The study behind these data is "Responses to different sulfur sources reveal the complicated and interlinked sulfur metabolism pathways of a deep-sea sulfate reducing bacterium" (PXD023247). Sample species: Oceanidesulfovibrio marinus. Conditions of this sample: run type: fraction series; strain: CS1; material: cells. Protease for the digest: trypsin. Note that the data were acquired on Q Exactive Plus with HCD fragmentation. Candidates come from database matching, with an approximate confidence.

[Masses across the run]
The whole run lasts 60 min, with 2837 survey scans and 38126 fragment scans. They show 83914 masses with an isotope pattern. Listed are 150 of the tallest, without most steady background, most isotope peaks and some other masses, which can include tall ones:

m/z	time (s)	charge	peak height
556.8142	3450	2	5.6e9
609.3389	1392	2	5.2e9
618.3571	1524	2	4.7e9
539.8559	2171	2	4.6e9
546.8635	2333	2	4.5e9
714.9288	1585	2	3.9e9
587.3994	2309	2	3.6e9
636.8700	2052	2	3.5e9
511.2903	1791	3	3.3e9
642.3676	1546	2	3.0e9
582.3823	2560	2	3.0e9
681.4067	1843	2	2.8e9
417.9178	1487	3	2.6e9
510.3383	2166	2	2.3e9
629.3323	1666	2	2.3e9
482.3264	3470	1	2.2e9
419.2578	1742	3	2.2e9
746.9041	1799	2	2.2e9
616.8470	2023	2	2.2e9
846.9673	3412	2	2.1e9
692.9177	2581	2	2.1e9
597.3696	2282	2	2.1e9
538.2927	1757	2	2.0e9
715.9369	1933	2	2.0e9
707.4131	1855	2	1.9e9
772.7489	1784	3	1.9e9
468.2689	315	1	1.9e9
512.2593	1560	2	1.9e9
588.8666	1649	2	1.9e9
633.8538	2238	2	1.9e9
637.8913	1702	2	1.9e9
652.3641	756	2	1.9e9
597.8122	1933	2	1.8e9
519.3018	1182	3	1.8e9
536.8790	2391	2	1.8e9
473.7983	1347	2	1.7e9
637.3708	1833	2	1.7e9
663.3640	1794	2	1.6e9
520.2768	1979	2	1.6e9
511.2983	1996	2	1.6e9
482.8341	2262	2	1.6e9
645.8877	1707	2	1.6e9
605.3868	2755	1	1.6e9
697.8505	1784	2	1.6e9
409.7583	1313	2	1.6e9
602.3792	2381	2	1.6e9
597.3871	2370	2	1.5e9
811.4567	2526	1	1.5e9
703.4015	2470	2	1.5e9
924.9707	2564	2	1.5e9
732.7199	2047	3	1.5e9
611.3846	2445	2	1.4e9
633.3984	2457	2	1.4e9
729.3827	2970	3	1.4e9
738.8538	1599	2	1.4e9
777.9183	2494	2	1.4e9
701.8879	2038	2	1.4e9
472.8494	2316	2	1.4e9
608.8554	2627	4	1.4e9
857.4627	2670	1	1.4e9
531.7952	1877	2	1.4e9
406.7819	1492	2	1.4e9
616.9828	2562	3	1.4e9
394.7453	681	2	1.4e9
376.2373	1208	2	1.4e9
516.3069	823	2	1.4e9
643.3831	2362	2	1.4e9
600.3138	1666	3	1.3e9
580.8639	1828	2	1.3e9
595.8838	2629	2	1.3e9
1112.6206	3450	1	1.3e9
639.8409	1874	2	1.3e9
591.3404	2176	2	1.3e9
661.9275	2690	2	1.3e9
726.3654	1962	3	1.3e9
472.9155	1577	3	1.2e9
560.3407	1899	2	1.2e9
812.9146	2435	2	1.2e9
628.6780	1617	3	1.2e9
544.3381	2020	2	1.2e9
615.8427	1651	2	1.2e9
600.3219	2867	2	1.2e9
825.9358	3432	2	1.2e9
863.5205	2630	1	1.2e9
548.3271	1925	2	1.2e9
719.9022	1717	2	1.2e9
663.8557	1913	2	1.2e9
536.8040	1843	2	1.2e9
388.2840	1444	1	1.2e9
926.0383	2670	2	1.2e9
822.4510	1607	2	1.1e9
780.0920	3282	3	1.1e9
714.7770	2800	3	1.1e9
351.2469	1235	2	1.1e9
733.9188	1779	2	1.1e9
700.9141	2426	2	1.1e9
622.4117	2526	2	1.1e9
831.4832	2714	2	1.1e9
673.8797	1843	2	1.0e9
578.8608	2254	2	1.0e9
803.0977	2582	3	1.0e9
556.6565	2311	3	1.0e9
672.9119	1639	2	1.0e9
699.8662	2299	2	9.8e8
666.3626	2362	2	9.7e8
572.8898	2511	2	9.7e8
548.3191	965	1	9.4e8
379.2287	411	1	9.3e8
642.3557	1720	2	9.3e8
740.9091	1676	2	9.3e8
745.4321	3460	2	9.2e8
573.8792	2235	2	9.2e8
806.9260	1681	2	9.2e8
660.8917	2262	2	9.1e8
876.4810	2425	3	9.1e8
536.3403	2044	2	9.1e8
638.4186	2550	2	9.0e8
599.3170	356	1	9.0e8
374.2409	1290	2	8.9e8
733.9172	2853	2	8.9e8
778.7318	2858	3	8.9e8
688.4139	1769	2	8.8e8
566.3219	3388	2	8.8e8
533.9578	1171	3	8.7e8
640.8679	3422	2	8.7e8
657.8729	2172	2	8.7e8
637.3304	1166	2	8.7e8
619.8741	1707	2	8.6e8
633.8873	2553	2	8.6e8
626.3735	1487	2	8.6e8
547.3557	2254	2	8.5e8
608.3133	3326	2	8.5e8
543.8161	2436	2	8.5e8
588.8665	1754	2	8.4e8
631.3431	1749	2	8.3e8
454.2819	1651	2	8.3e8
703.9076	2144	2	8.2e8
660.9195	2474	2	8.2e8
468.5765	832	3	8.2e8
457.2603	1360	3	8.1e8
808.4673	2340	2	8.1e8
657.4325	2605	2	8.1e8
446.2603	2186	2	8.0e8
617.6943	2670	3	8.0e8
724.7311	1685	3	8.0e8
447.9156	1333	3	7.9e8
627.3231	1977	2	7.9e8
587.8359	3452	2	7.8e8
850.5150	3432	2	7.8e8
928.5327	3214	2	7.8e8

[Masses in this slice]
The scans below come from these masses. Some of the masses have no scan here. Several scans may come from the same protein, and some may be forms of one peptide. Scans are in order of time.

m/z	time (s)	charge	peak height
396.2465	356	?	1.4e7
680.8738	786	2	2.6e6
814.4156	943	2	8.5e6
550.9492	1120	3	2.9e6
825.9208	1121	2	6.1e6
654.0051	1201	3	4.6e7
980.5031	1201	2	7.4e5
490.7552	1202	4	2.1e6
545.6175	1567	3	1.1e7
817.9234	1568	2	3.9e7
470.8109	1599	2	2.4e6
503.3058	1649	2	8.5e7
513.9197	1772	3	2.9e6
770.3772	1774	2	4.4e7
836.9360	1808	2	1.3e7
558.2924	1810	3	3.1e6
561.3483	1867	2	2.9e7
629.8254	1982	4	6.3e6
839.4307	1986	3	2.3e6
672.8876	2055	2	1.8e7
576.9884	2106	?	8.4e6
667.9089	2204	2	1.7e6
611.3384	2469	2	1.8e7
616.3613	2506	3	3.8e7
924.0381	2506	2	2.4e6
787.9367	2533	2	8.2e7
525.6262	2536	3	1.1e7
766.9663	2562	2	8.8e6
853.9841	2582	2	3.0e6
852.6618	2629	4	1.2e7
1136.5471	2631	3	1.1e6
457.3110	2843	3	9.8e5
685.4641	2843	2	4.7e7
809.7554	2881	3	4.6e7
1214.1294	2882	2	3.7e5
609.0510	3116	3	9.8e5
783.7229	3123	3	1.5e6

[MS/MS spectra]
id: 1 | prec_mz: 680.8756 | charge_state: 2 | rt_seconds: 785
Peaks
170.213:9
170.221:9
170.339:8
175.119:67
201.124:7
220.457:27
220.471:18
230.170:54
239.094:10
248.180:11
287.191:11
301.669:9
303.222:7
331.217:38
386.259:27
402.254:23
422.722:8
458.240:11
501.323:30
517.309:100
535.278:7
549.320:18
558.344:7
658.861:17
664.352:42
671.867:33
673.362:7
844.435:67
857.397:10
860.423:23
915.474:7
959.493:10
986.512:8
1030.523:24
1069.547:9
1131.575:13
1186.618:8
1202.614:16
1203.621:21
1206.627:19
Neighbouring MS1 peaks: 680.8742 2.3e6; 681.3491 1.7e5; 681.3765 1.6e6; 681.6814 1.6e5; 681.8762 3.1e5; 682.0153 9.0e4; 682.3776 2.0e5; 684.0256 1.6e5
Peaks accounted for: y1 +R at 175.12; y5 at 517.31; y9 at 860.42; y10 +V at 959.49; y11 +A at 1030.52; b1 +[TMT6plex]-T at 331.22; b2 +A at 402.25; b3 +V at 501.32; b4 +G at 558.34; b7 +NGD at 844.44; b8 +A at 915.47; b9 +A at 986.51; b11 +TV at 1186.62; b10-H2O at 1069.55; a1 at 303.22; parent-H2O^2 at 671.87; int(TV) at 201.12; intact tag at 230.17
Candidate: [TMT6plex]-TAVGNGDAATVR
Probability correct: 99%
From: histidine kinase (E8L03_15280, A0ABX6NJK1)

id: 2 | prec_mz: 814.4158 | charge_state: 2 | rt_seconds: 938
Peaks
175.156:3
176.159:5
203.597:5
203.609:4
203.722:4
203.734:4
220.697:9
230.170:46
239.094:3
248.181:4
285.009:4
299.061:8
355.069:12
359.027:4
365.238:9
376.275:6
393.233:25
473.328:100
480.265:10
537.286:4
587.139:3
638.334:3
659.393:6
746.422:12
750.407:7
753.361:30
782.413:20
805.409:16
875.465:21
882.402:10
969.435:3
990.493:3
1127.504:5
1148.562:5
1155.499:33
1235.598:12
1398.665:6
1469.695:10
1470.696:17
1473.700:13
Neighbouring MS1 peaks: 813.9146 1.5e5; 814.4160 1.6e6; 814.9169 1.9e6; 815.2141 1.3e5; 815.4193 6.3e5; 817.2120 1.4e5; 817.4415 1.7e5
Peaks accounted for: nothing assigned
Candidate: no confident match

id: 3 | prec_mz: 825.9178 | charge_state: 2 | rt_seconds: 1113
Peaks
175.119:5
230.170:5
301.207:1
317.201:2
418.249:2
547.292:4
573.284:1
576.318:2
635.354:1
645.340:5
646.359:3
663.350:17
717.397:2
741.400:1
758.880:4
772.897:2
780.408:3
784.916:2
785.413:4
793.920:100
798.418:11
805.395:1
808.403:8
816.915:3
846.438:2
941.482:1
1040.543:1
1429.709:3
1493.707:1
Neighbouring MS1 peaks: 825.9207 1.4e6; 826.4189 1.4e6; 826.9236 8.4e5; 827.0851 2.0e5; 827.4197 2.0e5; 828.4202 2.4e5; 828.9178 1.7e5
Peaks accounted for: y1 +R at 175.12; y8 at 805.40; b1 +[TMT6plex]-S at 317.20; b2 +T at 418.25; b3 +E at 547.29; b4 +V at 646.36; b5 +A at 717.40; b6 +E at 846.44; y8-CH4SO at 741.40; y10-CH4SO at 941.48; y11-CH4SO at 1040.54; parent-CH4SO^2 at 793.92; parent-H2O^2 at 816.92; intact tag at 230.17
Candidate: [TMT6plex]-STEVAENAGGM[Oxidation]LAR
Probability correct: 90%
From: HAMP domain-containing protein (E8L03_12590, A0ABX6NGG2)

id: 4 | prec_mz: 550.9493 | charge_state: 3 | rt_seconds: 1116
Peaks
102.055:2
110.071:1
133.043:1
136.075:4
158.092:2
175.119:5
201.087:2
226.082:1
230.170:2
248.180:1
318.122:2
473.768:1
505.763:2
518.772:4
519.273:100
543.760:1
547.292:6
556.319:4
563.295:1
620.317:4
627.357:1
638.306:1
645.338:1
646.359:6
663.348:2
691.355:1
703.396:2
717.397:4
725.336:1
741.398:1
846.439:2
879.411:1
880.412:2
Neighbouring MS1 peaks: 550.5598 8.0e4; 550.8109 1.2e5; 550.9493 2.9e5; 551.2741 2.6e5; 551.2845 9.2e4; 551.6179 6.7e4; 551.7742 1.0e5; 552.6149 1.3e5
The same neutral mass as scan 3, at another charge and at about the same time. Shared peaks include that scan's b3, b4, b5, b6 and y1.
Peaks accounted for: y1 +R at 175.12; y5 at 563.30; y6 +G at 620.32; y7 +A at 691.36; b3 +[TMT6plex]-STE at 547.29; b4 +V at 646.36; b5 +A at 717.40; b6 +E at 846.44; y1-NH3 at 158.09; y6-CH4SO at 556.32; y7-CH4SO at 627.36; y8-CH4SO at 741.40; E immonium at 102.06; intact tag at 230.17
Candidate: [TMT6plex]-STEVAENAGGM[Oxidation]LAR
Probability correct: 99%
From: HAMP domain-containing protein (E8L03_12590, A0ABX6NGG2)

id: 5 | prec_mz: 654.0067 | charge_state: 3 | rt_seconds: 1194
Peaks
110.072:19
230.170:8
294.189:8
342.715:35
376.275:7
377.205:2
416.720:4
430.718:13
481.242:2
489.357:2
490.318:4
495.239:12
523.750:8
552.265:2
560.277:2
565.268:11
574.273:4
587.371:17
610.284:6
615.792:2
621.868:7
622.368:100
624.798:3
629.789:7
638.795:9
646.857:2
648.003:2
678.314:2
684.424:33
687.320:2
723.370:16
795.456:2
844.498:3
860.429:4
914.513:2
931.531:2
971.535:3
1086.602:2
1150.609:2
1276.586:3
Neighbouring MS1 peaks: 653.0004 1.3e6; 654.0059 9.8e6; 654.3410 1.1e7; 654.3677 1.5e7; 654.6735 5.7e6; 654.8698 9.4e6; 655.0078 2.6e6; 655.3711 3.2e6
Peaks accounted for: y1 +K[TMT6plex] at 376.28; y2 +N at 490.32; y3 +P at 587.37; y3^2 at 294.19; y4 +P at 684.42; y4^2 at 342.72; y6 +TE at 914.51; y7 +G at 971.54; b3 +[TMT6plex]-C[Carbamidomethyl]GY at 610.28; b4 +L at 723.37; b5 +H at 860.43; b5^2 at 430.72; b6^2 +E at 495.24; b7^2 +G at 523.75; b8^2 +T at 574.27; b9 +E at 1276.59; b9^2 at 638.80; b10^2 +P at 687.32; y5-H2O at 795.46; b8-H2O^2 at 565.27; b9-H2O^2 at 629.79; b10-H2O^2 at 678.31; parent-H2O^3 at 648.00; H immonium at 110.07; intact tag at 230.17
Candidate: [TMT6plex]-C[Carbamidomethyl]GYLHEGTEPPNK[TMT6plex]
Probability correct: 99%
From: Rubrerythrin (DQK91_18450, A0A6P1ZBI9)

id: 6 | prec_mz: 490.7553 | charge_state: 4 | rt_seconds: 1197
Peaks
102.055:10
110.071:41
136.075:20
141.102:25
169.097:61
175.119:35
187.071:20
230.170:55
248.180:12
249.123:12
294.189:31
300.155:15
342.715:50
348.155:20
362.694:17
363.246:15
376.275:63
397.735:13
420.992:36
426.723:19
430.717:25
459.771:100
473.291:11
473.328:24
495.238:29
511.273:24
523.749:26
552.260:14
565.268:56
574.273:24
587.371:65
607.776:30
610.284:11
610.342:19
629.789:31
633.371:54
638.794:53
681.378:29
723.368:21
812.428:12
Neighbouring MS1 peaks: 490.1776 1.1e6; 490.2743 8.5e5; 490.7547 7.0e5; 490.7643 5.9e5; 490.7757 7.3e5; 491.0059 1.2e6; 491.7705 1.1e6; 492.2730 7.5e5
The same neutral mass as scan 5, at another charge and at about the same time. The peaks in common include scan 5's b6^2, b7^2, b8^2, b9^2, y1, y3, y3^2 and y4^2.
Peaks accounted for: y1 +K[TMT6plex] at 376.28; y3 +PN at 587.37; y3^2 at 294.19; y4^2 +P at 342.72; b3 +[TMT6plex]-C[Carbamidomethyl]GY at 610.28; b4 +L at 723.37; b5^2 +H at 430.72; b6^2 +E at 495.24; b7^2 +G at 523.75; b8^2 +T at 574.27; b9^2 +E at 638.79; y2-NH3 at 473.29; b8-H2O^2 at 565.27; b9-H2O^2 at 629.79; int(EG) at 187.07; E immonium at 102.06; H immonium at 110.07; Y immonium at 136.08; intact tag at 230.17
Candidate: [TMT6plex]-C[Carbamidomethyl]GYLHEGTEPPNK[TMT6plex]
Probability correct: 99%
From: Rubrerythrin (DQK91_18450, A0A6P1ZBI9)

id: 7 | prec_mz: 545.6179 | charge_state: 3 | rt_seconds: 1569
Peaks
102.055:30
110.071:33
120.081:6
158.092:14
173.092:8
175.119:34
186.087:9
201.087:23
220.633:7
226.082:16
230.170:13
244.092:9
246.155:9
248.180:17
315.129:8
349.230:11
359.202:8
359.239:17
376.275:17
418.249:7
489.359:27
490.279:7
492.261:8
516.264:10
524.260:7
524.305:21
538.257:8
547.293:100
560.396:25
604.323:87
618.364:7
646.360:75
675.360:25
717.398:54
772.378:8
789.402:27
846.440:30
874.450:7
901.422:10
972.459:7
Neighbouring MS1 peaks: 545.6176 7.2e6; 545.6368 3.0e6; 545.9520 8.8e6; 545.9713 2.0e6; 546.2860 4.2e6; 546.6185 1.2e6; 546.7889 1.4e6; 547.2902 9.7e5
Compared with scan 3, this peptide measures about 15.99 Da lighter. The peaks in common include scan 3's b2, b3, b4, b5, b6 and y1. Shifted by that mass: that scan's y8 to 789.40.
Peaks accounted for: y1 +R at 175.12; y2 +A at 246.16; y3 +L at 359.24; y4 +M at 490.28; y6 +GG at 604.32; y7 +A at 675.36; y8 +N at 789.40; b2 +[TMT6plex]-ST at 418.25; b3 +E at 547.29; b4 +V at 646.36; b5 +A at 717.40; b6 +E at 846.44; y1-NH3 at 158.09; y8-NH3 at 772.38; y9-NH3 at 901.42; y10-NH3 at 972.46; a4 at 618.36; int(AE-CO) at 173.09; int(NA) at 186.09; int(AE) at 201.09; int(EN-H2O) at 226.08; int(EN) at 244.09; int(AEN) at 315.13; E immonium at 102.06; intact tag at 230.17
Candidate: [TMT6plex]-STEVAENAGGMLAR
Probability correct: 99%
From: HAMP domain-containing protein (E8L03_12590, A0ABX6NGG2)

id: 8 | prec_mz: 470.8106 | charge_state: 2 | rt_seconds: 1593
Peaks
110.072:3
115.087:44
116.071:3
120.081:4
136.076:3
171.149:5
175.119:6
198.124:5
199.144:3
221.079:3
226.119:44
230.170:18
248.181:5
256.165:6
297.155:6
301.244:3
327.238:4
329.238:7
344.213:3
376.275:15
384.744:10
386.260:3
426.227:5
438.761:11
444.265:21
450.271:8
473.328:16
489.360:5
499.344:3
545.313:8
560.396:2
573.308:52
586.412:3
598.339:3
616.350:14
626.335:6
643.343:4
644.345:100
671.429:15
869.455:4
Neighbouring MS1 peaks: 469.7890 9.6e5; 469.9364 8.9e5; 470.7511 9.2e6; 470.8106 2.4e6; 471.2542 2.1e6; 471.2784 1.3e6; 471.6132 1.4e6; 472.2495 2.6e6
Peaks accounted for: y1 +R at 175.12; b1 +[TMT6plex]-V at 329.24; b3 +VA at 499.34; a1 at 301.24; intact tag at 230.17
Candidate: [TMT6plex]-VVAIGPR
Probability correct: 90%
From: Glycine reductase (E8L03_00890, A0ABX6NAF0)

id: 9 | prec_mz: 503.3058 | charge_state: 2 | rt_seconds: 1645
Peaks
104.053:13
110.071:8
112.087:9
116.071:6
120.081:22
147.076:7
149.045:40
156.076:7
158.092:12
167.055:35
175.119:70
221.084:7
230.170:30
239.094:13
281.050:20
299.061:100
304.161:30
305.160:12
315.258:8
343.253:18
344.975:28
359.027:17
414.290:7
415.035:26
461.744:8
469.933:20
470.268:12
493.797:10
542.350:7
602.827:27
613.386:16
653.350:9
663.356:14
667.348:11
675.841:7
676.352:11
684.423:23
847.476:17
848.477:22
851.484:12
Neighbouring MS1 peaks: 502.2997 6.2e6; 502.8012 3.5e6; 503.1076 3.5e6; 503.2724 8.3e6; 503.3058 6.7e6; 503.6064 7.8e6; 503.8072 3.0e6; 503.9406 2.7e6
Peaks accounted for: y1 +R at 175.12; y7 at 663.36; b1 +[TMT6plex]-L at 343.25; b2 +A at 414.29; b4 +AG at 542.35; b5 +A at 613.39; b6 +A at 684.42; y1-NH3 at 158.09; y2-NH3 at 305.16; a1 at 315.26; R-NH3 immonium at 112.09; F immonium at 120.08; intact tag at 230.17
Candidate: [TMT6plex]-LAAGAAFR
Probability correct: 99%
From: Na(+)/H(+) antiporter subunit D (DQK91_03440, A0A6P1ZK96)

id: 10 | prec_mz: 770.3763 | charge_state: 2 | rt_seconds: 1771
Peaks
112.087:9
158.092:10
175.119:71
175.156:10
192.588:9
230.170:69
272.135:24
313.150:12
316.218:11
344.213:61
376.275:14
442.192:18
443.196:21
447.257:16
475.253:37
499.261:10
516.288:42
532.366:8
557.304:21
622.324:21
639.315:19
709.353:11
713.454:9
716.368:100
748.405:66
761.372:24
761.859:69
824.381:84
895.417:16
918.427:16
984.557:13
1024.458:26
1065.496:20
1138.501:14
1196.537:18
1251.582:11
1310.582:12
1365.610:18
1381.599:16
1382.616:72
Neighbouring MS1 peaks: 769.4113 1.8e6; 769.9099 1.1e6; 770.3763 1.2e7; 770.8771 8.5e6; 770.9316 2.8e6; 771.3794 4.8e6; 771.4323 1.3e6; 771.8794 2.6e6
Peaks accounted for: y1 +R at 175.12; y4 +NLN at 516.29; y6 +AE at 716.37; y8 +SD at 918.43; y9 +F at 1065.50; y10 +M at 1196.54; b1 +[TMT6plex]-N at 344.21; b2 +M at 475.25; b3 +F at 622.32; b4 +S at 709.35; b5 +D at 824.38; b6 +A at 895.42; b7 +E at 1024.46; b8 +N at 1138.50; b9 +L at 1251.58; y1-NH3 at 158.09; y2-NH3 at 272.14; y4-NH3 at 499.26; a1 at 316.22; a2 at 447.26; parent-H2O^2 at 761.37; parent-NH3^2 at 761.86; R-NH3 immonium at 112.09; intact tag at 230.17
Candidate: [TMT6plex]-NMFSDAENLNR
Probability correct: 99%
From: HAMP domain-containing protein (E8L03_12590, A0ABX6NGG2)

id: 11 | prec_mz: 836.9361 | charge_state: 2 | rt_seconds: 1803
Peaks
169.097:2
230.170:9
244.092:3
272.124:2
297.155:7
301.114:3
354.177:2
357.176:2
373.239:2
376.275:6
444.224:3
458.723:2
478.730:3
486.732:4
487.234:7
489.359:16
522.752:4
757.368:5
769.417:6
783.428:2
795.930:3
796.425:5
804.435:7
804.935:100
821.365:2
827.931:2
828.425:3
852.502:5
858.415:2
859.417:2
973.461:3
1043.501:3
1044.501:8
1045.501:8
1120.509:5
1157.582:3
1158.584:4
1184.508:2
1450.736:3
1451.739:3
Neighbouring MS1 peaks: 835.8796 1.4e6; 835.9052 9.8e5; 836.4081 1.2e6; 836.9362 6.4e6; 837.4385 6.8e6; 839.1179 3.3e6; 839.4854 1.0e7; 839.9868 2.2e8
Peaks accounted for: y1 +K[TMT6plex] at 376.28; y2 +L at 489.36; y5 +FTD at 852.50; b5 at 821.37; b8 +FTD at 1184.51; b5-CH4SO at 757.37; b8-CH4SO at 1120.51; parent-CH4SO^2 at 804.94; parent-H2O^2 at 827.93; parent-NH3^2 at 828.43; intact tag at 230.17
Candidate: [TMT6plex]-M[Oxidation]NTNDFTDLK[TMT6plex]
Probability correct: 90%
From: Alanine--glyoxylate aminotransferase family protein (E8L03_19255, A0ABX6NMI2)

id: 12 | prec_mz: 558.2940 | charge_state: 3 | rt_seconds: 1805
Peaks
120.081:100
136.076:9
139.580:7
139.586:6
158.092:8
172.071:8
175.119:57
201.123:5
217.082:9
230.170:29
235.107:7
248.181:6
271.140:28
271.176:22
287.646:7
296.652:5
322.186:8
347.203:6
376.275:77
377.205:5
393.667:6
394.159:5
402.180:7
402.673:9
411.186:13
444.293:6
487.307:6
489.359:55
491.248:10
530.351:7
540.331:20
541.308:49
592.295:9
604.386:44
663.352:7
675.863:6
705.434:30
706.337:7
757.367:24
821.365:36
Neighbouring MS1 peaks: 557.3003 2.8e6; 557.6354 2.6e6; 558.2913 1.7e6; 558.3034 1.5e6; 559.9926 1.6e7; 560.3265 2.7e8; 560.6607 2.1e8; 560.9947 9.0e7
Same neutral mass as scan 11, at another charge and at about the same time. Recurring here: that scan's b5, y1 and y2.
Peaks accounted for: y1 +K[TMT6plex] at 376.28; y2 +L at 489.36; y3 +D at 604.39; y4 +T at 705.43; b1 +[TMT6plex]-M[Oxidation] at 377.21; b2 +N at 491.25; b3 +T at 592.30; b4 +N at 706.34; b5 +D at 821.37; b5-CH4SO at 757.37; int(TD) at 217.08; F immonium at 120.08; intact tag at 230.17
Candidate: [TMT6plex]-M[Oxidation]NTNDFTDLK[TMT6plex]
Probability correct: 99%
From: Alanine--glyoxylate aminotransferase family protein (E8L03_19255, A0ABX6NMI2)

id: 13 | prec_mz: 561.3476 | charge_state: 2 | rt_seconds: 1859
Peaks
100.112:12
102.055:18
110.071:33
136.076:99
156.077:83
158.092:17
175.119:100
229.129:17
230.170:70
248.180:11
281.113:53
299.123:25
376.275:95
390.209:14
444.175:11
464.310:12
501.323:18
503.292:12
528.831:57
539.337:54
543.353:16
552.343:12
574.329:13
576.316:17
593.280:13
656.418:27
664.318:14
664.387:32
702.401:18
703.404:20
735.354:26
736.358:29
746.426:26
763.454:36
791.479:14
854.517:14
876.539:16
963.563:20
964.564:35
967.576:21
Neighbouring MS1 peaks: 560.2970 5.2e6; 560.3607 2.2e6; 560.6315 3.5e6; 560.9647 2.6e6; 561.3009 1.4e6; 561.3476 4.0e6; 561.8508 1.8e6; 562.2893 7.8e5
Peaks accounted for: y1 +R at 175.12; y7 at 791.48; b3 +[TMT6plex]-TAV at 501.32; b4 +Y at 664.39; b5 +V at 763.45; b6 +L at 876.54; y1-NH3 at 158.09; y2-NH3 at 229.13; parent-H2O^2 at 552.34; Y immonium at 136.08; intact tag at 230.17
Candidate: [TMT6plex]-TAVYVLAR
Probability correct: 99%
From: Na(+)/H(+) antiporter subunit D (DQK91_03440, A0A6P1ZK96)

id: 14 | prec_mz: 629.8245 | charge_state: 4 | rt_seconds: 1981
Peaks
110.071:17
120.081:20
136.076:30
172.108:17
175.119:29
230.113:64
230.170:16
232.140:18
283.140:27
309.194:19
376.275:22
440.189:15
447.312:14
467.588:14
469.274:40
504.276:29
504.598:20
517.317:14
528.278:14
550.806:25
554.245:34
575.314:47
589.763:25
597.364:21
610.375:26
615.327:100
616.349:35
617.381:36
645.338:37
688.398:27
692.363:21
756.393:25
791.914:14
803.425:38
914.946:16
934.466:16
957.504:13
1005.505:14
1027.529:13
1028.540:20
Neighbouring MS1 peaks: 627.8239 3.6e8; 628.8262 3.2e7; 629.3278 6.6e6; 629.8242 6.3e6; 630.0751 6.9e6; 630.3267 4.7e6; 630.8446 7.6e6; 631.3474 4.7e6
Peaks accounted for: y1 +R at 175.12; y4 +SLE at 504.28; y5 +A at 575.31; y6 +L at 688.40; y7 +D at 803.43; y8 +M at 934.47; y9 +A at 1005.51; b6^2 at 469.27; b7^2 +Y at 550.81; b8^2 +E at 615.33; b10^2 +PG at 692.36; b11^2 +Q at 756.39; b11^3 at 504.60; b12^2 +A at 791.91; b12^3 at 528.28; b14^2 +MD at 914.95; int(PGQ) at 283.14; H immonium at 110.07; Y immonium at 136.08; intact tag at 230.17
Candidate: [TMT6plex]-RTEALHYEPGQAMDLASLER
Probability correct: 99%
From: Alanine--glyoxylate aminotransferase family protein (E8L03_19255, A0ABX6NMI2)

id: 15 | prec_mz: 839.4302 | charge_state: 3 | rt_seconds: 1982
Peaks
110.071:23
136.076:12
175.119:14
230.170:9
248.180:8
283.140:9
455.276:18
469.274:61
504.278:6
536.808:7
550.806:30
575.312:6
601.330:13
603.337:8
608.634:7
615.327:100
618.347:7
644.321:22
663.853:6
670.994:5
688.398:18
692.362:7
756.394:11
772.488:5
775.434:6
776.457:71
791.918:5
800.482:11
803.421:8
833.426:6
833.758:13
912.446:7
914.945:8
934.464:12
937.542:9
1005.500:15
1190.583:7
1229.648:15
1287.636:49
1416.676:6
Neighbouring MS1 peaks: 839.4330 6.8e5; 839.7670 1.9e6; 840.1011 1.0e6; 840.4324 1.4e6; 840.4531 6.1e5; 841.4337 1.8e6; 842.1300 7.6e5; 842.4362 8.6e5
The same neutral mass as scan 14, in a different charge state and at about the same time. Shared peaks include scan 14's b14^2, y1, y4, y5, y6, y7, y8 and y9.
Peaks accounted for: y1 +R at 175.12; y4 +SLE at 504.28; y5 +A at 575.31; y6 +L at 688.40; y7 +D at 803.42; y8 +M at 934.46; y9 +A at 1005.50; y11 +GQ at 1190.58; y12 +P at 1287.64; y12^2 at 644.32; y13 +E at 1416.68; b5 at 800.48; b6 +H at 937.54; b6^2 at 469.27; b7^2 +Y at 550.81; b8 +E at 1229.65; b8^2 at 615.33; b9^2 +P at 663.85; b10^2 +G at 692.36; b11^2 +Q at 756.39; b12^2 +A at 791.92; b14^2 +MD at 914.95; a5 at 772.49; parent-H2O^3 at 833.43; parent-NH3^3 at 833.76; int(PGQ) at 283.14; H immonium at 110.07; Y immonium at 136.08; intact tag at 230.17
Candidate: [TMT6plex]-RTEALHYEPGQAMDLASLER
Probability correct: 99%
From: Alanine--glyoxylate aminotransferase family protein (E8L03_19255, A0ABX6NMI2)

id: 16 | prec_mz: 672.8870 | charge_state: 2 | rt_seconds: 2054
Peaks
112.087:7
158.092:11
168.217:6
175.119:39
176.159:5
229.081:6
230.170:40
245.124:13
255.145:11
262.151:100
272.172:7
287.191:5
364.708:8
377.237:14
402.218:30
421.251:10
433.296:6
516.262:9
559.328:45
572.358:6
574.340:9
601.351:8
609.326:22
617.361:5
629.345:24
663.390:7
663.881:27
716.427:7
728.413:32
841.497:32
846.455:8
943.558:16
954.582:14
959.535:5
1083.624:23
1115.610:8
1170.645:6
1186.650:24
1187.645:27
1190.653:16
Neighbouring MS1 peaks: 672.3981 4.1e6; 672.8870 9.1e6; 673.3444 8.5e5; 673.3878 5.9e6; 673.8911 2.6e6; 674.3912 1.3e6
Peaks accounted for: y1 +R at 175.12; y2 +S at 262.15; y5 +LLE at 617.36; y6 +V at 716.43; y8 +NI at 943.56; b1 +[TMT6plex]-G at 287.19; b2 +D at 402.22; b3 +N at 516.26; b4 +I at 629.35; b5 +V at 728.41; b6 +L at 841.50; b7 +L at 954.58; b8 +E at 1083.62; b9 +S at 1170.65; y1-NH3 at 158.09; y2-NH3 at 245.12; a4 at 601.35; parent-H2O^2 at 663.88; R-NH3 immonium at 112.09; intact tag at 230.17
Candidate: [TMT6plex]-GDNIVLLESR
Probability correct: 99%
From: HD domain-containing protein (E8L03_11920, A0ABX6NG90)

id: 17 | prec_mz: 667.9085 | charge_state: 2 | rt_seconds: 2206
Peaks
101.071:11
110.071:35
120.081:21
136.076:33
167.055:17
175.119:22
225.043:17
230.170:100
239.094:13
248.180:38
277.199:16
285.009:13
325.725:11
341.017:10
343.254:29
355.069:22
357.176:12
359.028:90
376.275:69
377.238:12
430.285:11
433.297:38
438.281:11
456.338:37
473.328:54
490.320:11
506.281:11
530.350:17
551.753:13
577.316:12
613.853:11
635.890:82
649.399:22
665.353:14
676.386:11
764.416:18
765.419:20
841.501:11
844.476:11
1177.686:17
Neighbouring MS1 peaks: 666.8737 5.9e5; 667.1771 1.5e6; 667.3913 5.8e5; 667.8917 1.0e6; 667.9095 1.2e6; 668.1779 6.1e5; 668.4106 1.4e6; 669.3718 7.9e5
Peaks accounted for: y1 +K[TMT6plex] at 376.28; y2 +P at 473.33; b1 +[TMT6plex]-F at 377.24; b2 +E at 506.28; b3 +A at 577.32; b4 +V at 676.39; b6-H2O at 844.48; F immonium at 120.08; intact tag at 230.17
Candidate: [TMT6plex]-FEAVSVPK[TMT6plex]
Probability correct: 99%
From: HAMP domain-containing protein (E8L03_12590, A0ABX6NGG2)

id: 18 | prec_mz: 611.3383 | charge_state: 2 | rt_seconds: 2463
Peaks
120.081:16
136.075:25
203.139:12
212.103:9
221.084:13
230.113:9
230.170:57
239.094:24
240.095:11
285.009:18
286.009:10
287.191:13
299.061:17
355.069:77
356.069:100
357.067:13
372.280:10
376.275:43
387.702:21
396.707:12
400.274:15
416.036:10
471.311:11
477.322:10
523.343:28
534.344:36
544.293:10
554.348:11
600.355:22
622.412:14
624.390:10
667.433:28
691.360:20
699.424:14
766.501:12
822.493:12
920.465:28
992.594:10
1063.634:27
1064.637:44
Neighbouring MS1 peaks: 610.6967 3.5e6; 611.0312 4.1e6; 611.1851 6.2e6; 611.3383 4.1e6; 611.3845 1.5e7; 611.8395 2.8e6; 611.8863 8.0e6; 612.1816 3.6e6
Peaks accounted for: y2 +AL at 203.14; b3 +[TMT6plex]-QEG at 544.29; b4 +F at 691.36; b6 +TQ at 920.47; F immonium at 120.08; intact tag at 230.17
Candidate: [TMT6plex]-QEGFTQVAL
Probability correct: 55%
From: Rubrerythrin (DQK91_18450, A0A6P1ZBI9), if the peptide is right

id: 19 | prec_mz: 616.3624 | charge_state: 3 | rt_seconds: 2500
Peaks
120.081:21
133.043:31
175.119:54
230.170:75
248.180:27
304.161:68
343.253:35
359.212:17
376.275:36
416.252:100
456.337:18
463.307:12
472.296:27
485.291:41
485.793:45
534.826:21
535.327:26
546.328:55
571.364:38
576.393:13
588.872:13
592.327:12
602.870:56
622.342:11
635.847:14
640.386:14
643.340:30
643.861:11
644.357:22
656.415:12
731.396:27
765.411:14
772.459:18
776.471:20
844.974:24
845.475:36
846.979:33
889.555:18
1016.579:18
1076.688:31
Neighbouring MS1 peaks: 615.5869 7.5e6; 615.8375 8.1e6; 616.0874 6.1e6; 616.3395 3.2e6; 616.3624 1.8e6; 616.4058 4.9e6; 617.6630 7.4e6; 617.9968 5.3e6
Peaks accounted for: y1 +R at 175.12; y2 +E at 304.16; y5 +PLE at 643.34; y8 +IFI at 1016.58; b1 +[TMT6plex]-E at 359.21; b3^2 +K[TMT6plex]D at 416.25; b5^2 +IF at 546.33; b6^2 +I at 602.87; b9^2 +PLE at 772.46; F immonium at 120.08; intact tag at 230.17
Candidate: [TMT6plex]-EK[TMT6plex]DIFIPLEER
Probability correct: 99%
From: N-acetylmuramoyl-L-alanine amidase (DQK91_03325, A0A6P1ZKT7)

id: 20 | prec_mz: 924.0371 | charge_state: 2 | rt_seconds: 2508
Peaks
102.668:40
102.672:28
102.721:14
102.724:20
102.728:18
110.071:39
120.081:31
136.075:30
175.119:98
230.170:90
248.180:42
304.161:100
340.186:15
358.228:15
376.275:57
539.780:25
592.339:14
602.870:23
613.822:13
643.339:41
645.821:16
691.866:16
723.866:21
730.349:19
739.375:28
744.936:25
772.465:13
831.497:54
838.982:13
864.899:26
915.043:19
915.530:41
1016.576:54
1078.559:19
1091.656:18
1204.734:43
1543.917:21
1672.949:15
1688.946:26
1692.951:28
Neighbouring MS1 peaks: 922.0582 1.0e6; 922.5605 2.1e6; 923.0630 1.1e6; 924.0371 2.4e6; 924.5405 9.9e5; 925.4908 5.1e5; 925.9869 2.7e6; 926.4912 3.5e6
Same neutral mass as scan 19, in a different charge state and at about the same time. The peaks in common include scan 19's b6^2, b9^2, y1, y2, y5 and y8.
Peaks accounted for: y1 +R at 175.12; y2 +E at 304.16; y5 +PLE at 643.34; y8 +IFI at 1016.58; y10^2 +K[TMT6plex]D at 744.94; b3 +[TMT6plex]-EK[TMT6plex]D at 831.50; b5 +IF at 1091.66; b6 +I at 1204.73; b6^2 at 602.87; b9 +PLE at 1543.92; b9^2 at 772.47; b10 +E at 1672.95; parent-H2O^2 at 915.04; parent-NH3^2 at 915.53; int(PLE) at 340.19; F immonium at 120.08; intact tag at 230.17
Candidate: [TMT6plex]-EK[TMT6plex]DIFIPLEER
Probability correct: 99%
From: N-acetylmuramoyl-L-alanine amidase (DQK91_03325, A0A6P1ZKT7)

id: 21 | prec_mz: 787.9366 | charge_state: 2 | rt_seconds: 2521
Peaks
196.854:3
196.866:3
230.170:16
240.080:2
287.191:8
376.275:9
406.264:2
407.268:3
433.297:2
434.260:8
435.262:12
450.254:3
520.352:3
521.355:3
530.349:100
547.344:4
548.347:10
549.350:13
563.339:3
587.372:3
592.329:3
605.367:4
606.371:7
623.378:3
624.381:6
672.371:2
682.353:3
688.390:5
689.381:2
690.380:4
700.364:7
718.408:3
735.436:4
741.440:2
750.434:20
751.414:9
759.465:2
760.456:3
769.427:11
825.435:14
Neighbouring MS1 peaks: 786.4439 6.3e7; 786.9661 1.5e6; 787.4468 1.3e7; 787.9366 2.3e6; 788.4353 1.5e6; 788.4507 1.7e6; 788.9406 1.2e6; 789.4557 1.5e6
Peaks accounted for: y1 +K[TMT6plex] at 376.28; y2 +G at 433.30; y5 +PGY at 750.43; b1 +[TMT6plex]-G at 287.19; b2 +Y at 450.25; b3 +L at 563.34; b5 +FD at 825.44; intact tag at 230.17
Candidate: [TMT6plex]-GYLFDPGYGK[TMT6plex]
Probability correct: 99%
From: Alanine--glyoxylate aminotransferase family protein (E8L03_19255, A0ABX6NMI2)

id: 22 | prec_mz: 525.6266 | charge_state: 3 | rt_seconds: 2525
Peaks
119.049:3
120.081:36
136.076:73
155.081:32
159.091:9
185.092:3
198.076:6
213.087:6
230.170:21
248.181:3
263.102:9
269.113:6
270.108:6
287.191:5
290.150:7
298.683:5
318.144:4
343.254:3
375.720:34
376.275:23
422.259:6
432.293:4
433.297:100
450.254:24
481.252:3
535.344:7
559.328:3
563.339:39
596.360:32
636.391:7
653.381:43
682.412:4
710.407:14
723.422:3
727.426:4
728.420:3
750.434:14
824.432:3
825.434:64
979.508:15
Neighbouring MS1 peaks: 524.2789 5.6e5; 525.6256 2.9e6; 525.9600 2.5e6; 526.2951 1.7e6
The same neutral mass as scan 21, at another charge and at about the same time. The peaks in common include that scan's b1, b2, b3, b5, y1, y2 and y5.
Peaks accounted for: y1 +K[TMT6plex] at 376.28; y2 +G at 433.30; y3 +Y at 596.36; y3^2 at 298.68; y4 +G at 653.38; y5 +P at 750.43; y5^2 at 375.72; b1 +[TMT6plex]-G at 287.19; b2 +Y at 450.25; b3 +L at 563.34; b4 +F at 710.41; b5 +D at 825.43; b7 +PG at 979.51; a2 at 422.26; a3 at 535.34; a4 at 682.41; int(PG) at 155.08; int(DP-CO) at 185.09; int(DP) at 213.09; int(FD) at 263.10; int(DPG) at 270.11; int(PGY) at 318.14; F immonium at 120.08; Y immonium at 136.08; intact tag at 230.17
Candidate: [TMT6plex]-GYLFDPGYGK[TMT6plex]
Probability correct: 99%
From: Alanine--glyoxylate aminotransferase family protein (E8L03_19255, A0ABX6NMI2)

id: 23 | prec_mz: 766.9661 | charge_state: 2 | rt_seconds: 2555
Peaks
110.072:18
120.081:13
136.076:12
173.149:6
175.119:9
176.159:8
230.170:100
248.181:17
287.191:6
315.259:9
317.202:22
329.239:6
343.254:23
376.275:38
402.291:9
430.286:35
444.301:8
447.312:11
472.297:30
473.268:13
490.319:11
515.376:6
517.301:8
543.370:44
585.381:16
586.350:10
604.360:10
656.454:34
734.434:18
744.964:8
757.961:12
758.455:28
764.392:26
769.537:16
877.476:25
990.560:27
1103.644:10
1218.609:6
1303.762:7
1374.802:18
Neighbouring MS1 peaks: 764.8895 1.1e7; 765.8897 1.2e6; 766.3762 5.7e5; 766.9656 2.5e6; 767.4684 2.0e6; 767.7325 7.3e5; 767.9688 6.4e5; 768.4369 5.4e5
Peaks accounted for: nothing assigned
Candidate: unknown

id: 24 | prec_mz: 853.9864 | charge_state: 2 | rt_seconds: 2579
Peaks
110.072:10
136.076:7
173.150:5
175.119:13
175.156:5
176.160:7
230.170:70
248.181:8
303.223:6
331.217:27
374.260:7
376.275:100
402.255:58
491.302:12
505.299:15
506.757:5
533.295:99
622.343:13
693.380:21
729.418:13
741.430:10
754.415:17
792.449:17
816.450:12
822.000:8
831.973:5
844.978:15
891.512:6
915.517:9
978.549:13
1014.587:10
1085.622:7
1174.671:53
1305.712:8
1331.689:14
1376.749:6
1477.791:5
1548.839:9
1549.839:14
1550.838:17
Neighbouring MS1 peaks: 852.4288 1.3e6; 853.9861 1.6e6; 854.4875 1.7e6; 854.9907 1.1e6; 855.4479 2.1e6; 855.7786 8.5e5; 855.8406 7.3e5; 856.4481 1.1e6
Peaks accounted for: y1 +K[TMT6plex] at 376.28; y2 +D at 491.30; y3 +M at 622.34; y4 +A at 693.38; y5 +V at 792.45; y6 +V at 891.51; y7 +S at 978.55; y9 +PV at 1174.67; y10 +M at 1305.71; y11 +A at 1376.75; b1 +[TMT6plex]-T at 331.22; b2 +A at 402.26; b3 +M at 533.30; b5 +PV at 729.42; b6 +S at 816.45; b7 +V at 915.52; b8 +V at 1014.59; b9 +A at 1085.62; b11 +MD at 1331.69; a1 at 303.22; a2 at 374.26; a3 at 505.30; parent-H2O^2 at 844.98; intact tag at 230.17
Candidate: [TMT6plex]-TAMPVSVVAMDK[TMT6plex]
Probability correct: 99%
From: Serine protease (DQK91_16920, A0A6P1ZEB2)

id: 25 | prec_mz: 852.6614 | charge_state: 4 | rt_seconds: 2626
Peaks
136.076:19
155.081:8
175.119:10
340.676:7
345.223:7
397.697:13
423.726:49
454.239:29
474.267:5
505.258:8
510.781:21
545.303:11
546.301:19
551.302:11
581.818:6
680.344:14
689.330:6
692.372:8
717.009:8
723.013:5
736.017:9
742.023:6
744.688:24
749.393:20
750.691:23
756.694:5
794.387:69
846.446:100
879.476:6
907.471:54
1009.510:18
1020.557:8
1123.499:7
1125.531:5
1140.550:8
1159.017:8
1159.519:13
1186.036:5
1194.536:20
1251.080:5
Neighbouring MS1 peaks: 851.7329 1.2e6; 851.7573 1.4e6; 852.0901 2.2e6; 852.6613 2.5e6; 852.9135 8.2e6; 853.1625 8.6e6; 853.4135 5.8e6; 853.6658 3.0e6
Peaks accounted for: y1 +R at 175.12; y3 +VA at 345.22; y4 +E at 474.27; y5 +A at 545.30; y6 +F at 692.37; y7 +G at 749.39; y8 +P at 846.45; y8^2 at 423.73; y9 +Y at 1009.51; y9^2 at 505.26; y10 +M at 1140.55; y20^2 at 1123.50; y21^2 +A at 1159.02; y22^2 +A at 1194.54; y23^2 +I at 1251.08; b3 +[TMT6plex]-GTY at 551.30; b4 +E at 680.34; b5 +N at 794.39; b6 +L at 907.47; b7 +I at 1020.56; b17^3 at 689.33; b18^3 +T at 723.01; b19^3 +T at 756.69; b19-H2O^2 at 1125.53; a6 at 879.48; int(PG) at 155.08; Y immonium at 136.08; y21^2 iso1 at 1159.52
Candidate: [TMT6plex]-GTYENLIAAAEGEHHENTTMYPGFAEVAR
Probability correct: 99%
From: Rubrerythrin (DQK91_18450, A0A6P1ZBI9)

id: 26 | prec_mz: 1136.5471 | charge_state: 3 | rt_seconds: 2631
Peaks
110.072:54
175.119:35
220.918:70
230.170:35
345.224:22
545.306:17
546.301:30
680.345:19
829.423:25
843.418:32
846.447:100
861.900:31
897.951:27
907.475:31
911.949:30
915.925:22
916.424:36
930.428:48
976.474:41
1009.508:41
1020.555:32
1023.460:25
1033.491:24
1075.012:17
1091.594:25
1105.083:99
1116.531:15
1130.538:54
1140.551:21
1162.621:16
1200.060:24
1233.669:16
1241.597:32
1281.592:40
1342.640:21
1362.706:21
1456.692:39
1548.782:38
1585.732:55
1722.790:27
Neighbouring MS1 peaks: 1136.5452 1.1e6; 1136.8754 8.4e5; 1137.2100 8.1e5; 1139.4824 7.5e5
The same neutral mass as scan 25, at another charge and at about the same time. Recurring here: scan 25's b6, b7, y1, y3, y5, y8, y9 and y10.
Peaks accounted for: y1 +R at 175.12; y3 +VA at 345.22; y5 +AE at 545.31; y8 +PGF at 846.45; y9 +Y at 1009.51; y10 +M at 1140.55; y11 +T at 1241.60; y12 +T at 1342.64; y13 +N at 1456.69; y14 +E at 1585.73; y15 +H at 1722.79; y15^2 at 861.90; y16^2 +H at 930.43; y18^2 +GE at 1023.46; b4 at 680.35; b6 +NL at 907.48; b7 +I at 1020.56; b8 +A at 1091.59; b9 +A at 1162.62; b10 +A at 1233.67; b11 +E at 1362.71; b13 +GE at 1548.78; b14^2 +H at 843.42; b15^2 +H at 911.95; b16^2 +E at 976.47; b17^2 +N at 1033.49; b20^2 +TTM at 1200.06; b21^2 +Y at 1281.59; y8-NH3 at 829.42; b18-H2O^2 at 1075.01; parent-H2O^3 at 1130.54; H immonium at 110.07; intact tag at 230.17
Candidate: [TMT6plex]-GTYENLIAAAEGEHHENTTMYPGFAEVAR
Probability correct: 99%
From: Rubrerythrin (DQK91_18450, A0A6P1ZBI9)

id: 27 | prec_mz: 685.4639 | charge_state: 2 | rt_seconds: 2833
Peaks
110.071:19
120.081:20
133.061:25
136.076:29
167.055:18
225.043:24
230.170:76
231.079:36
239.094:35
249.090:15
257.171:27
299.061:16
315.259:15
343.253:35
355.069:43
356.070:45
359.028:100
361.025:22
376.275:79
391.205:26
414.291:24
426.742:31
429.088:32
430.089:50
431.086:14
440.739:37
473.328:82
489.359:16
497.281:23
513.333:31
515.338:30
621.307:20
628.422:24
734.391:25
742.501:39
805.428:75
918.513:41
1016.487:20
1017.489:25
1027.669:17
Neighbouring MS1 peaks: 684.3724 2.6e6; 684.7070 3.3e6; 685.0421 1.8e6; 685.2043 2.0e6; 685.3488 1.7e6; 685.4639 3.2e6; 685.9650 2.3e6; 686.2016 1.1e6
Peaks accounted for: y1 +K[TMT6plex] at 376.28; y2 +L at 489.36; y5 +GPV at 742.50; y8 +ATL at 1027.67; b1 +[TMT6plex]-L at 343.25; b2 +A at 414.29; b3 +T at 515.34; b4 +L at 628.42; a1 at 315.26; intact tag at 230.17
Candidate: [TMT6plex]-LATLGPVLK[TMT6plex]
Probability correct: 99%
From: Alanine--glyoxylate aminotransferase family protein (E8L03_19255, A0ABX6NMI2)

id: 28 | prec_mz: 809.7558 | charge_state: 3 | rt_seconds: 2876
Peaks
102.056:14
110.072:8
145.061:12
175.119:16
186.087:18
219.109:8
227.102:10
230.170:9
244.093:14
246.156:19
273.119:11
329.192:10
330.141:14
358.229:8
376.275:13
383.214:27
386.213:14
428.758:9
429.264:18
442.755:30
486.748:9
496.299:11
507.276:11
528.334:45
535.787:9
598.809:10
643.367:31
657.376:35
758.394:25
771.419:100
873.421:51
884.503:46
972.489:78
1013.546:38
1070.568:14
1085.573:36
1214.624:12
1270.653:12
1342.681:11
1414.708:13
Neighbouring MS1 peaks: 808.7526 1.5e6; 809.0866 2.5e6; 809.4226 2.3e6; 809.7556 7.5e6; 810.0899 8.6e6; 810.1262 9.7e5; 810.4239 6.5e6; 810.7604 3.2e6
Peaks accounted for: y1 +R at 175.12; y2 +A at 246.16; y3 +H at 383.21; y4 +L at 496.30; y5 +F at 643.37; y6 +D at 758.39; y7 +D at 873.42; y8 +V at 972.49; y8^2 at 486.75; y9 +I at 1085.57; y11 +GQ at 1270.65; y13 +GS at 1414.71; b1 +[TMT6plex]-Q at 358.23; b2 +A at 429.26; b3 +V at 528.33; b4 +E at 657.38; b5 +N at 771.42; b6 +I at 884.50; b7 +E at 1013.55; b8 +G at 1070.57; b10 +SG at 1214.62; b11 +Q at 1342.68; y10-NH3^2 at 598.81; int(GS) at 145.06; int(GQ) at 186.09; int(EN) at 244.09; int(SGQ) at 273.12; int(GSGQ) at 330.14; E immonium at 102.06; H immonium at 110.07; intact tag at 230.17
Candidate: [TMT6plex]-QAVENIEGSGQIVDDFLHAR
Probability correct: 99%
From: HAMP domain-containing protein (E8L03_12590, A0ABX6NGG2)

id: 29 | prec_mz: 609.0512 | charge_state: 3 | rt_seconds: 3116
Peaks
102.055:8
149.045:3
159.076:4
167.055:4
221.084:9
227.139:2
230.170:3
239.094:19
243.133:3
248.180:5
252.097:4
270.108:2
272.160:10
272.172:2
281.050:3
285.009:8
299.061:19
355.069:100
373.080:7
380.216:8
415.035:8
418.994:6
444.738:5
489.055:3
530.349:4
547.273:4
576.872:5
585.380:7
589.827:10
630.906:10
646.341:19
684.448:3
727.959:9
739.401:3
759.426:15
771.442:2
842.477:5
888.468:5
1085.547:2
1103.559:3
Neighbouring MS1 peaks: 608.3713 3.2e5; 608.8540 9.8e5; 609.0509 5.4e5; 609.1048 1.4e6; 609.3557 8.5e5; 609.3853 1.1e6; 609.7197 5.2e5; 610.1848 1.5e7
Peaks accounted for: nothing assigned
Candidate: none found

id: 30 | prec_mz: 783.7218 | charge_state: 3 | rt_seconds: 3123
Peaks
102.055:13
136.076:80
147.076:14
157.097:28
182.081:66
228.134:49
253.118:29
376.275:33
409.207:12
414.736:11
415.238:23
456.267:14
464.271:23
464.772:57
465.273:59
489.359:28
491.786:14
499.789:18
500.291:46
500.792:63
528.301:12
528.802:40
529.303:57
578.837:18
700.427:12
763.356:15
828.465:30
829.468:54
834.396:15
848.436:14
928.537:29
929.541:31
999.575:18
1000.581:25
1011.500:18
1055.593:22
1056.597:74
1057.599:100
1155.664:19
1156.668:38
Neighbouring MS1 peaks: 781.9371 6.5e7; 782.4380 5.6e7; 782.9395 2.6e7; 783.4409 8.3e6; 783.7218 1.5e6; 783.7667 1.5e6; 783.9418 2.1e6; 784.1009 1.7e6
Peaks accounted for: y7 at 763.36; y8 +A at 834.40; b6 at 848.44; b7 +Y at 1011.50; E immonium at 102.06; Y immonium at 136.08
Candidate: [TMT6plex]-ISGMETYYLDLATSDDAVR
Probability correct: 60%
From: N-acetylmuramoyl-L-alanine amidase (DQK91_03325, A0A6P1ZKT7), if the peptide is right

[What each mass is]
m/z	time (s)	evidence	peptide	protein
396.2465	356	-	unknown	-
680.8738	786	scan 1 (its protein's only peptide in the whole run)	[TMT6plex]-TAVGNGDAATVR	histidine kinase (A0ABX6NJK1) (rests on one peptide)
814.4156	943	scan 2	unknown	-
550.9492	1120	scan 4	[TMT6plex]-STEVAENAGGM[Oxidation]LAR	HAMP domain-containing protein (A0ABX6NGG2)
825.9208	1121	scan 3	[TMT6plex]-STEVAENAGGM[Oxidation]LAR	HAMP domain-containing protein (A0ABX6NGG2)
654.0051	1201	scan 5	[TMT6plex]-C[Carbamidomethyl]GYLHEGTEPPNK[TMT6plex]	Rubrerythrin (A0A6P1ZBI9)
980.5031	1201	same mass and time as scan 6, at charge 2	[TMT6plex]-C[Carbamidomethyl]GYLHEGTEPPNK[TMT6plex]	Rubrerythrin (A0A6P1ZBI9)
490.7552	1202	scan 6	[TMT6plex]-C[Carbamidomethyl]GYLHEGTEPPNK[TMT6plex]	Rubrerythrin (A0A6P1ZBI9)
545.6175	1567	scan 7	[TMT6plex]-STEVAENAGGMLAR	HAMP domain-containing protein (A0ABX6NGG2)
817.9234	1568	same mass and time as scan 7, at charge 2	[TMT6plex]-STEVAENAGGMLAR	HAMP domain-containing protein (A0ABX6NGG2)
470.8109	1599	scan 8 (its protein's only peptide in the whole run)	[TMT6plex]-VVAIGPR	Glycine reductase (A0ABX6NAF0) (rests on one peptide)
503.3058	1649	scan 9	[TMT6plex]-LAAGAAFR	Na(+)/H(+) antiporter subunit D (A0A6P1ZK96)
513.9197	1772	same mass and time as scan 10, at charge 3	[TMT6plex]-NMFSDAENLNR	HAMP domain-containing protein (A0ABX6NGG2)
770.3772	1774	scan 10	[TMT6plex]-NMFSDAENLNR	HAMP domain-containing protein (A0ABX6NGG2)
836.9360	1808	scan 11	[TMT6plex]-M[Oxidation]NTNDFTDLK[TMT6plex]	Alanine--glyoxylate aminotransferase family protein (A0ABX6NMI2)
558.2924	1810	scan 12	[TMT6plex]-M[Oxidation]NTNDFTDLK[TMT6plex]	Alanine--glyoxylate aminotransferase family protein (A0ABX6NMI2)
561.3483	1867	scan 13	[TMT6plex]-TAVYVLAR	Na(+)/H(+) antiporter subunit D (A0A6P1ZK96)
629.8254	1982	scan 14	[TMT6plex]-RTEALHYEPGQAMDLASLER	Alanine--glyoxylate aminotransferase family protein (A0ABX6NMI2)
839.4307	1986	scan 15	[TMT6plex]-RTEALHYEPGQAMDLASLER	Alanine--glyoxylate aminotransferase family protein (A0ABX6NMI2)
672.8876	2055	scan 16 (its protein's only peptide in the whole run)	[TMT6plex]-GDNIVLLESR	HD domain-containing protein (A0ABX6NG90) (rests on one peptide)
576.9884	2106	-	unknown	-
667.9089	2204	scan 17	[TMT6plex]-FEAVSVPK[TMT6plex]	HAMP domain-containing protein (A0ABX6NGG2)
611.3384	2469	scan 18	[TMT6plex]-QEGFTQVAL (uncertain)	Rubrerythrin (A0A6P1ZBI9), if the peptide is right
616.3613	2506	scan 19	[TMT6plex]-EK[TMT6plex]DIFIPLEER	N-acetylmuramoyl-L-alanine amidase (A0A6P1ZKT7)
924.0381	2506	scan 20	[TMT6plex]-EK[TMT6plex]DIFIPLEER	N-acetylmuramoyl-L-alanine amidase (A0A6P1ZKT7)
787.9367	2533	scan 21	[TMT6plex]-GYLFDPGYGK[TMT6plex]	Alanine--glyoxylate aminotransferase family protein (A0ABX6NMI2)
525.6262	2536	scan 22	[TMT6plex]-GYLFDPGYGK[TMT6plex]	Alanine--glyoxylate aminotransferase family protein (A0ABX6NMI2)
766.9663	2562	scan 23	unknown	-
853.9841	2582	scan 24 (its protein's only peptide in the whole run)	[TMT6plex]-TAMPVSVVAMDK[TMT6plex]	Serine protease (A0A6P1ZEB2) (rests on one peptide)
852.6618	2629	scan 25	[TMT6plex]-GTYENLIAAAEGEHHENTTMYPGFAEVAR	Rubrerythrin (A0A6P1ZBI9)
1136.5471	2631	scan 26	[TMT6plex]-GTYENLIAAAEGEHHENTTMYPGFAEVAR	Rubrerythrin (A0A6P1ZBI9)
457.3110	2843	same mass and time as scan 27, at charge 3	[TMT6plex]-LATLGPVLK[TMT6plex]	Alanine--glyoxylate aminotransferase family protein (A0ABX6NMI2)
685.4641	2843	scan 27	[TMT6plex]-LATLGPVLK[TMT6plex]	Alanine--glyoxylate aminotransferase family protein (A0ABX6NMI2)
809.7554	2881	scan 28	[TMT6plex]-QAVENIEGSGQIVDDFLHAR	HAMP domain-containing protein (A0ABX6NGG2)
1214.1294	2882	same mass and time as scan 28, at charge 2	[TMT6plex]-QAVENIEGSGQIVDDFLHAR	HAMP domain-containing protein (A0ABX6NGG2)
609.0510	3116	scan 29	unknown	-
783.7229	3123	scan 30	[TMT6plex]-ISGMETYYLDLATSDDAVR (uncertain)	N-acetylmuramoyl-L-alanine amidase (A0A6P1ZKT7), if the peptide is right

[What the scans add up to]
- Scans 3, 4, 7, 10, 17 and 28: 4 peptides of HAMP domain-containing protein (E8L03_12590, A0ABX6NGG2). These scans cover residues 91-101, 170-189, 557-570 and 663-670 of its 704 residues.
- Scans 5, 6, 25 and 26: 2 peptides of Rubrerythrin (DQK91_18450, A0A6P1ZBI9). These scans cover residues 85-113 and 164-176 of its 194 residues. Scan 18 may belong here too.
- Scans 9 and 13: 2 peptides of Na(+)/H(+) antiporter subunit D (DQK91_03440, A0A6P1ZK96). These scans cover residues 141-148 and 230-237 of its 603 residues.
- Scans 11, 12, 14, 15, 21, 22 and 27: 4 peptides of Alanine--glyoxylate aminotransferase family protein (E8L03_19255, A0ABX6NMI2). These scans cover residues 1-10, 111-130, 330-339 and 370-378 of its 383 residues.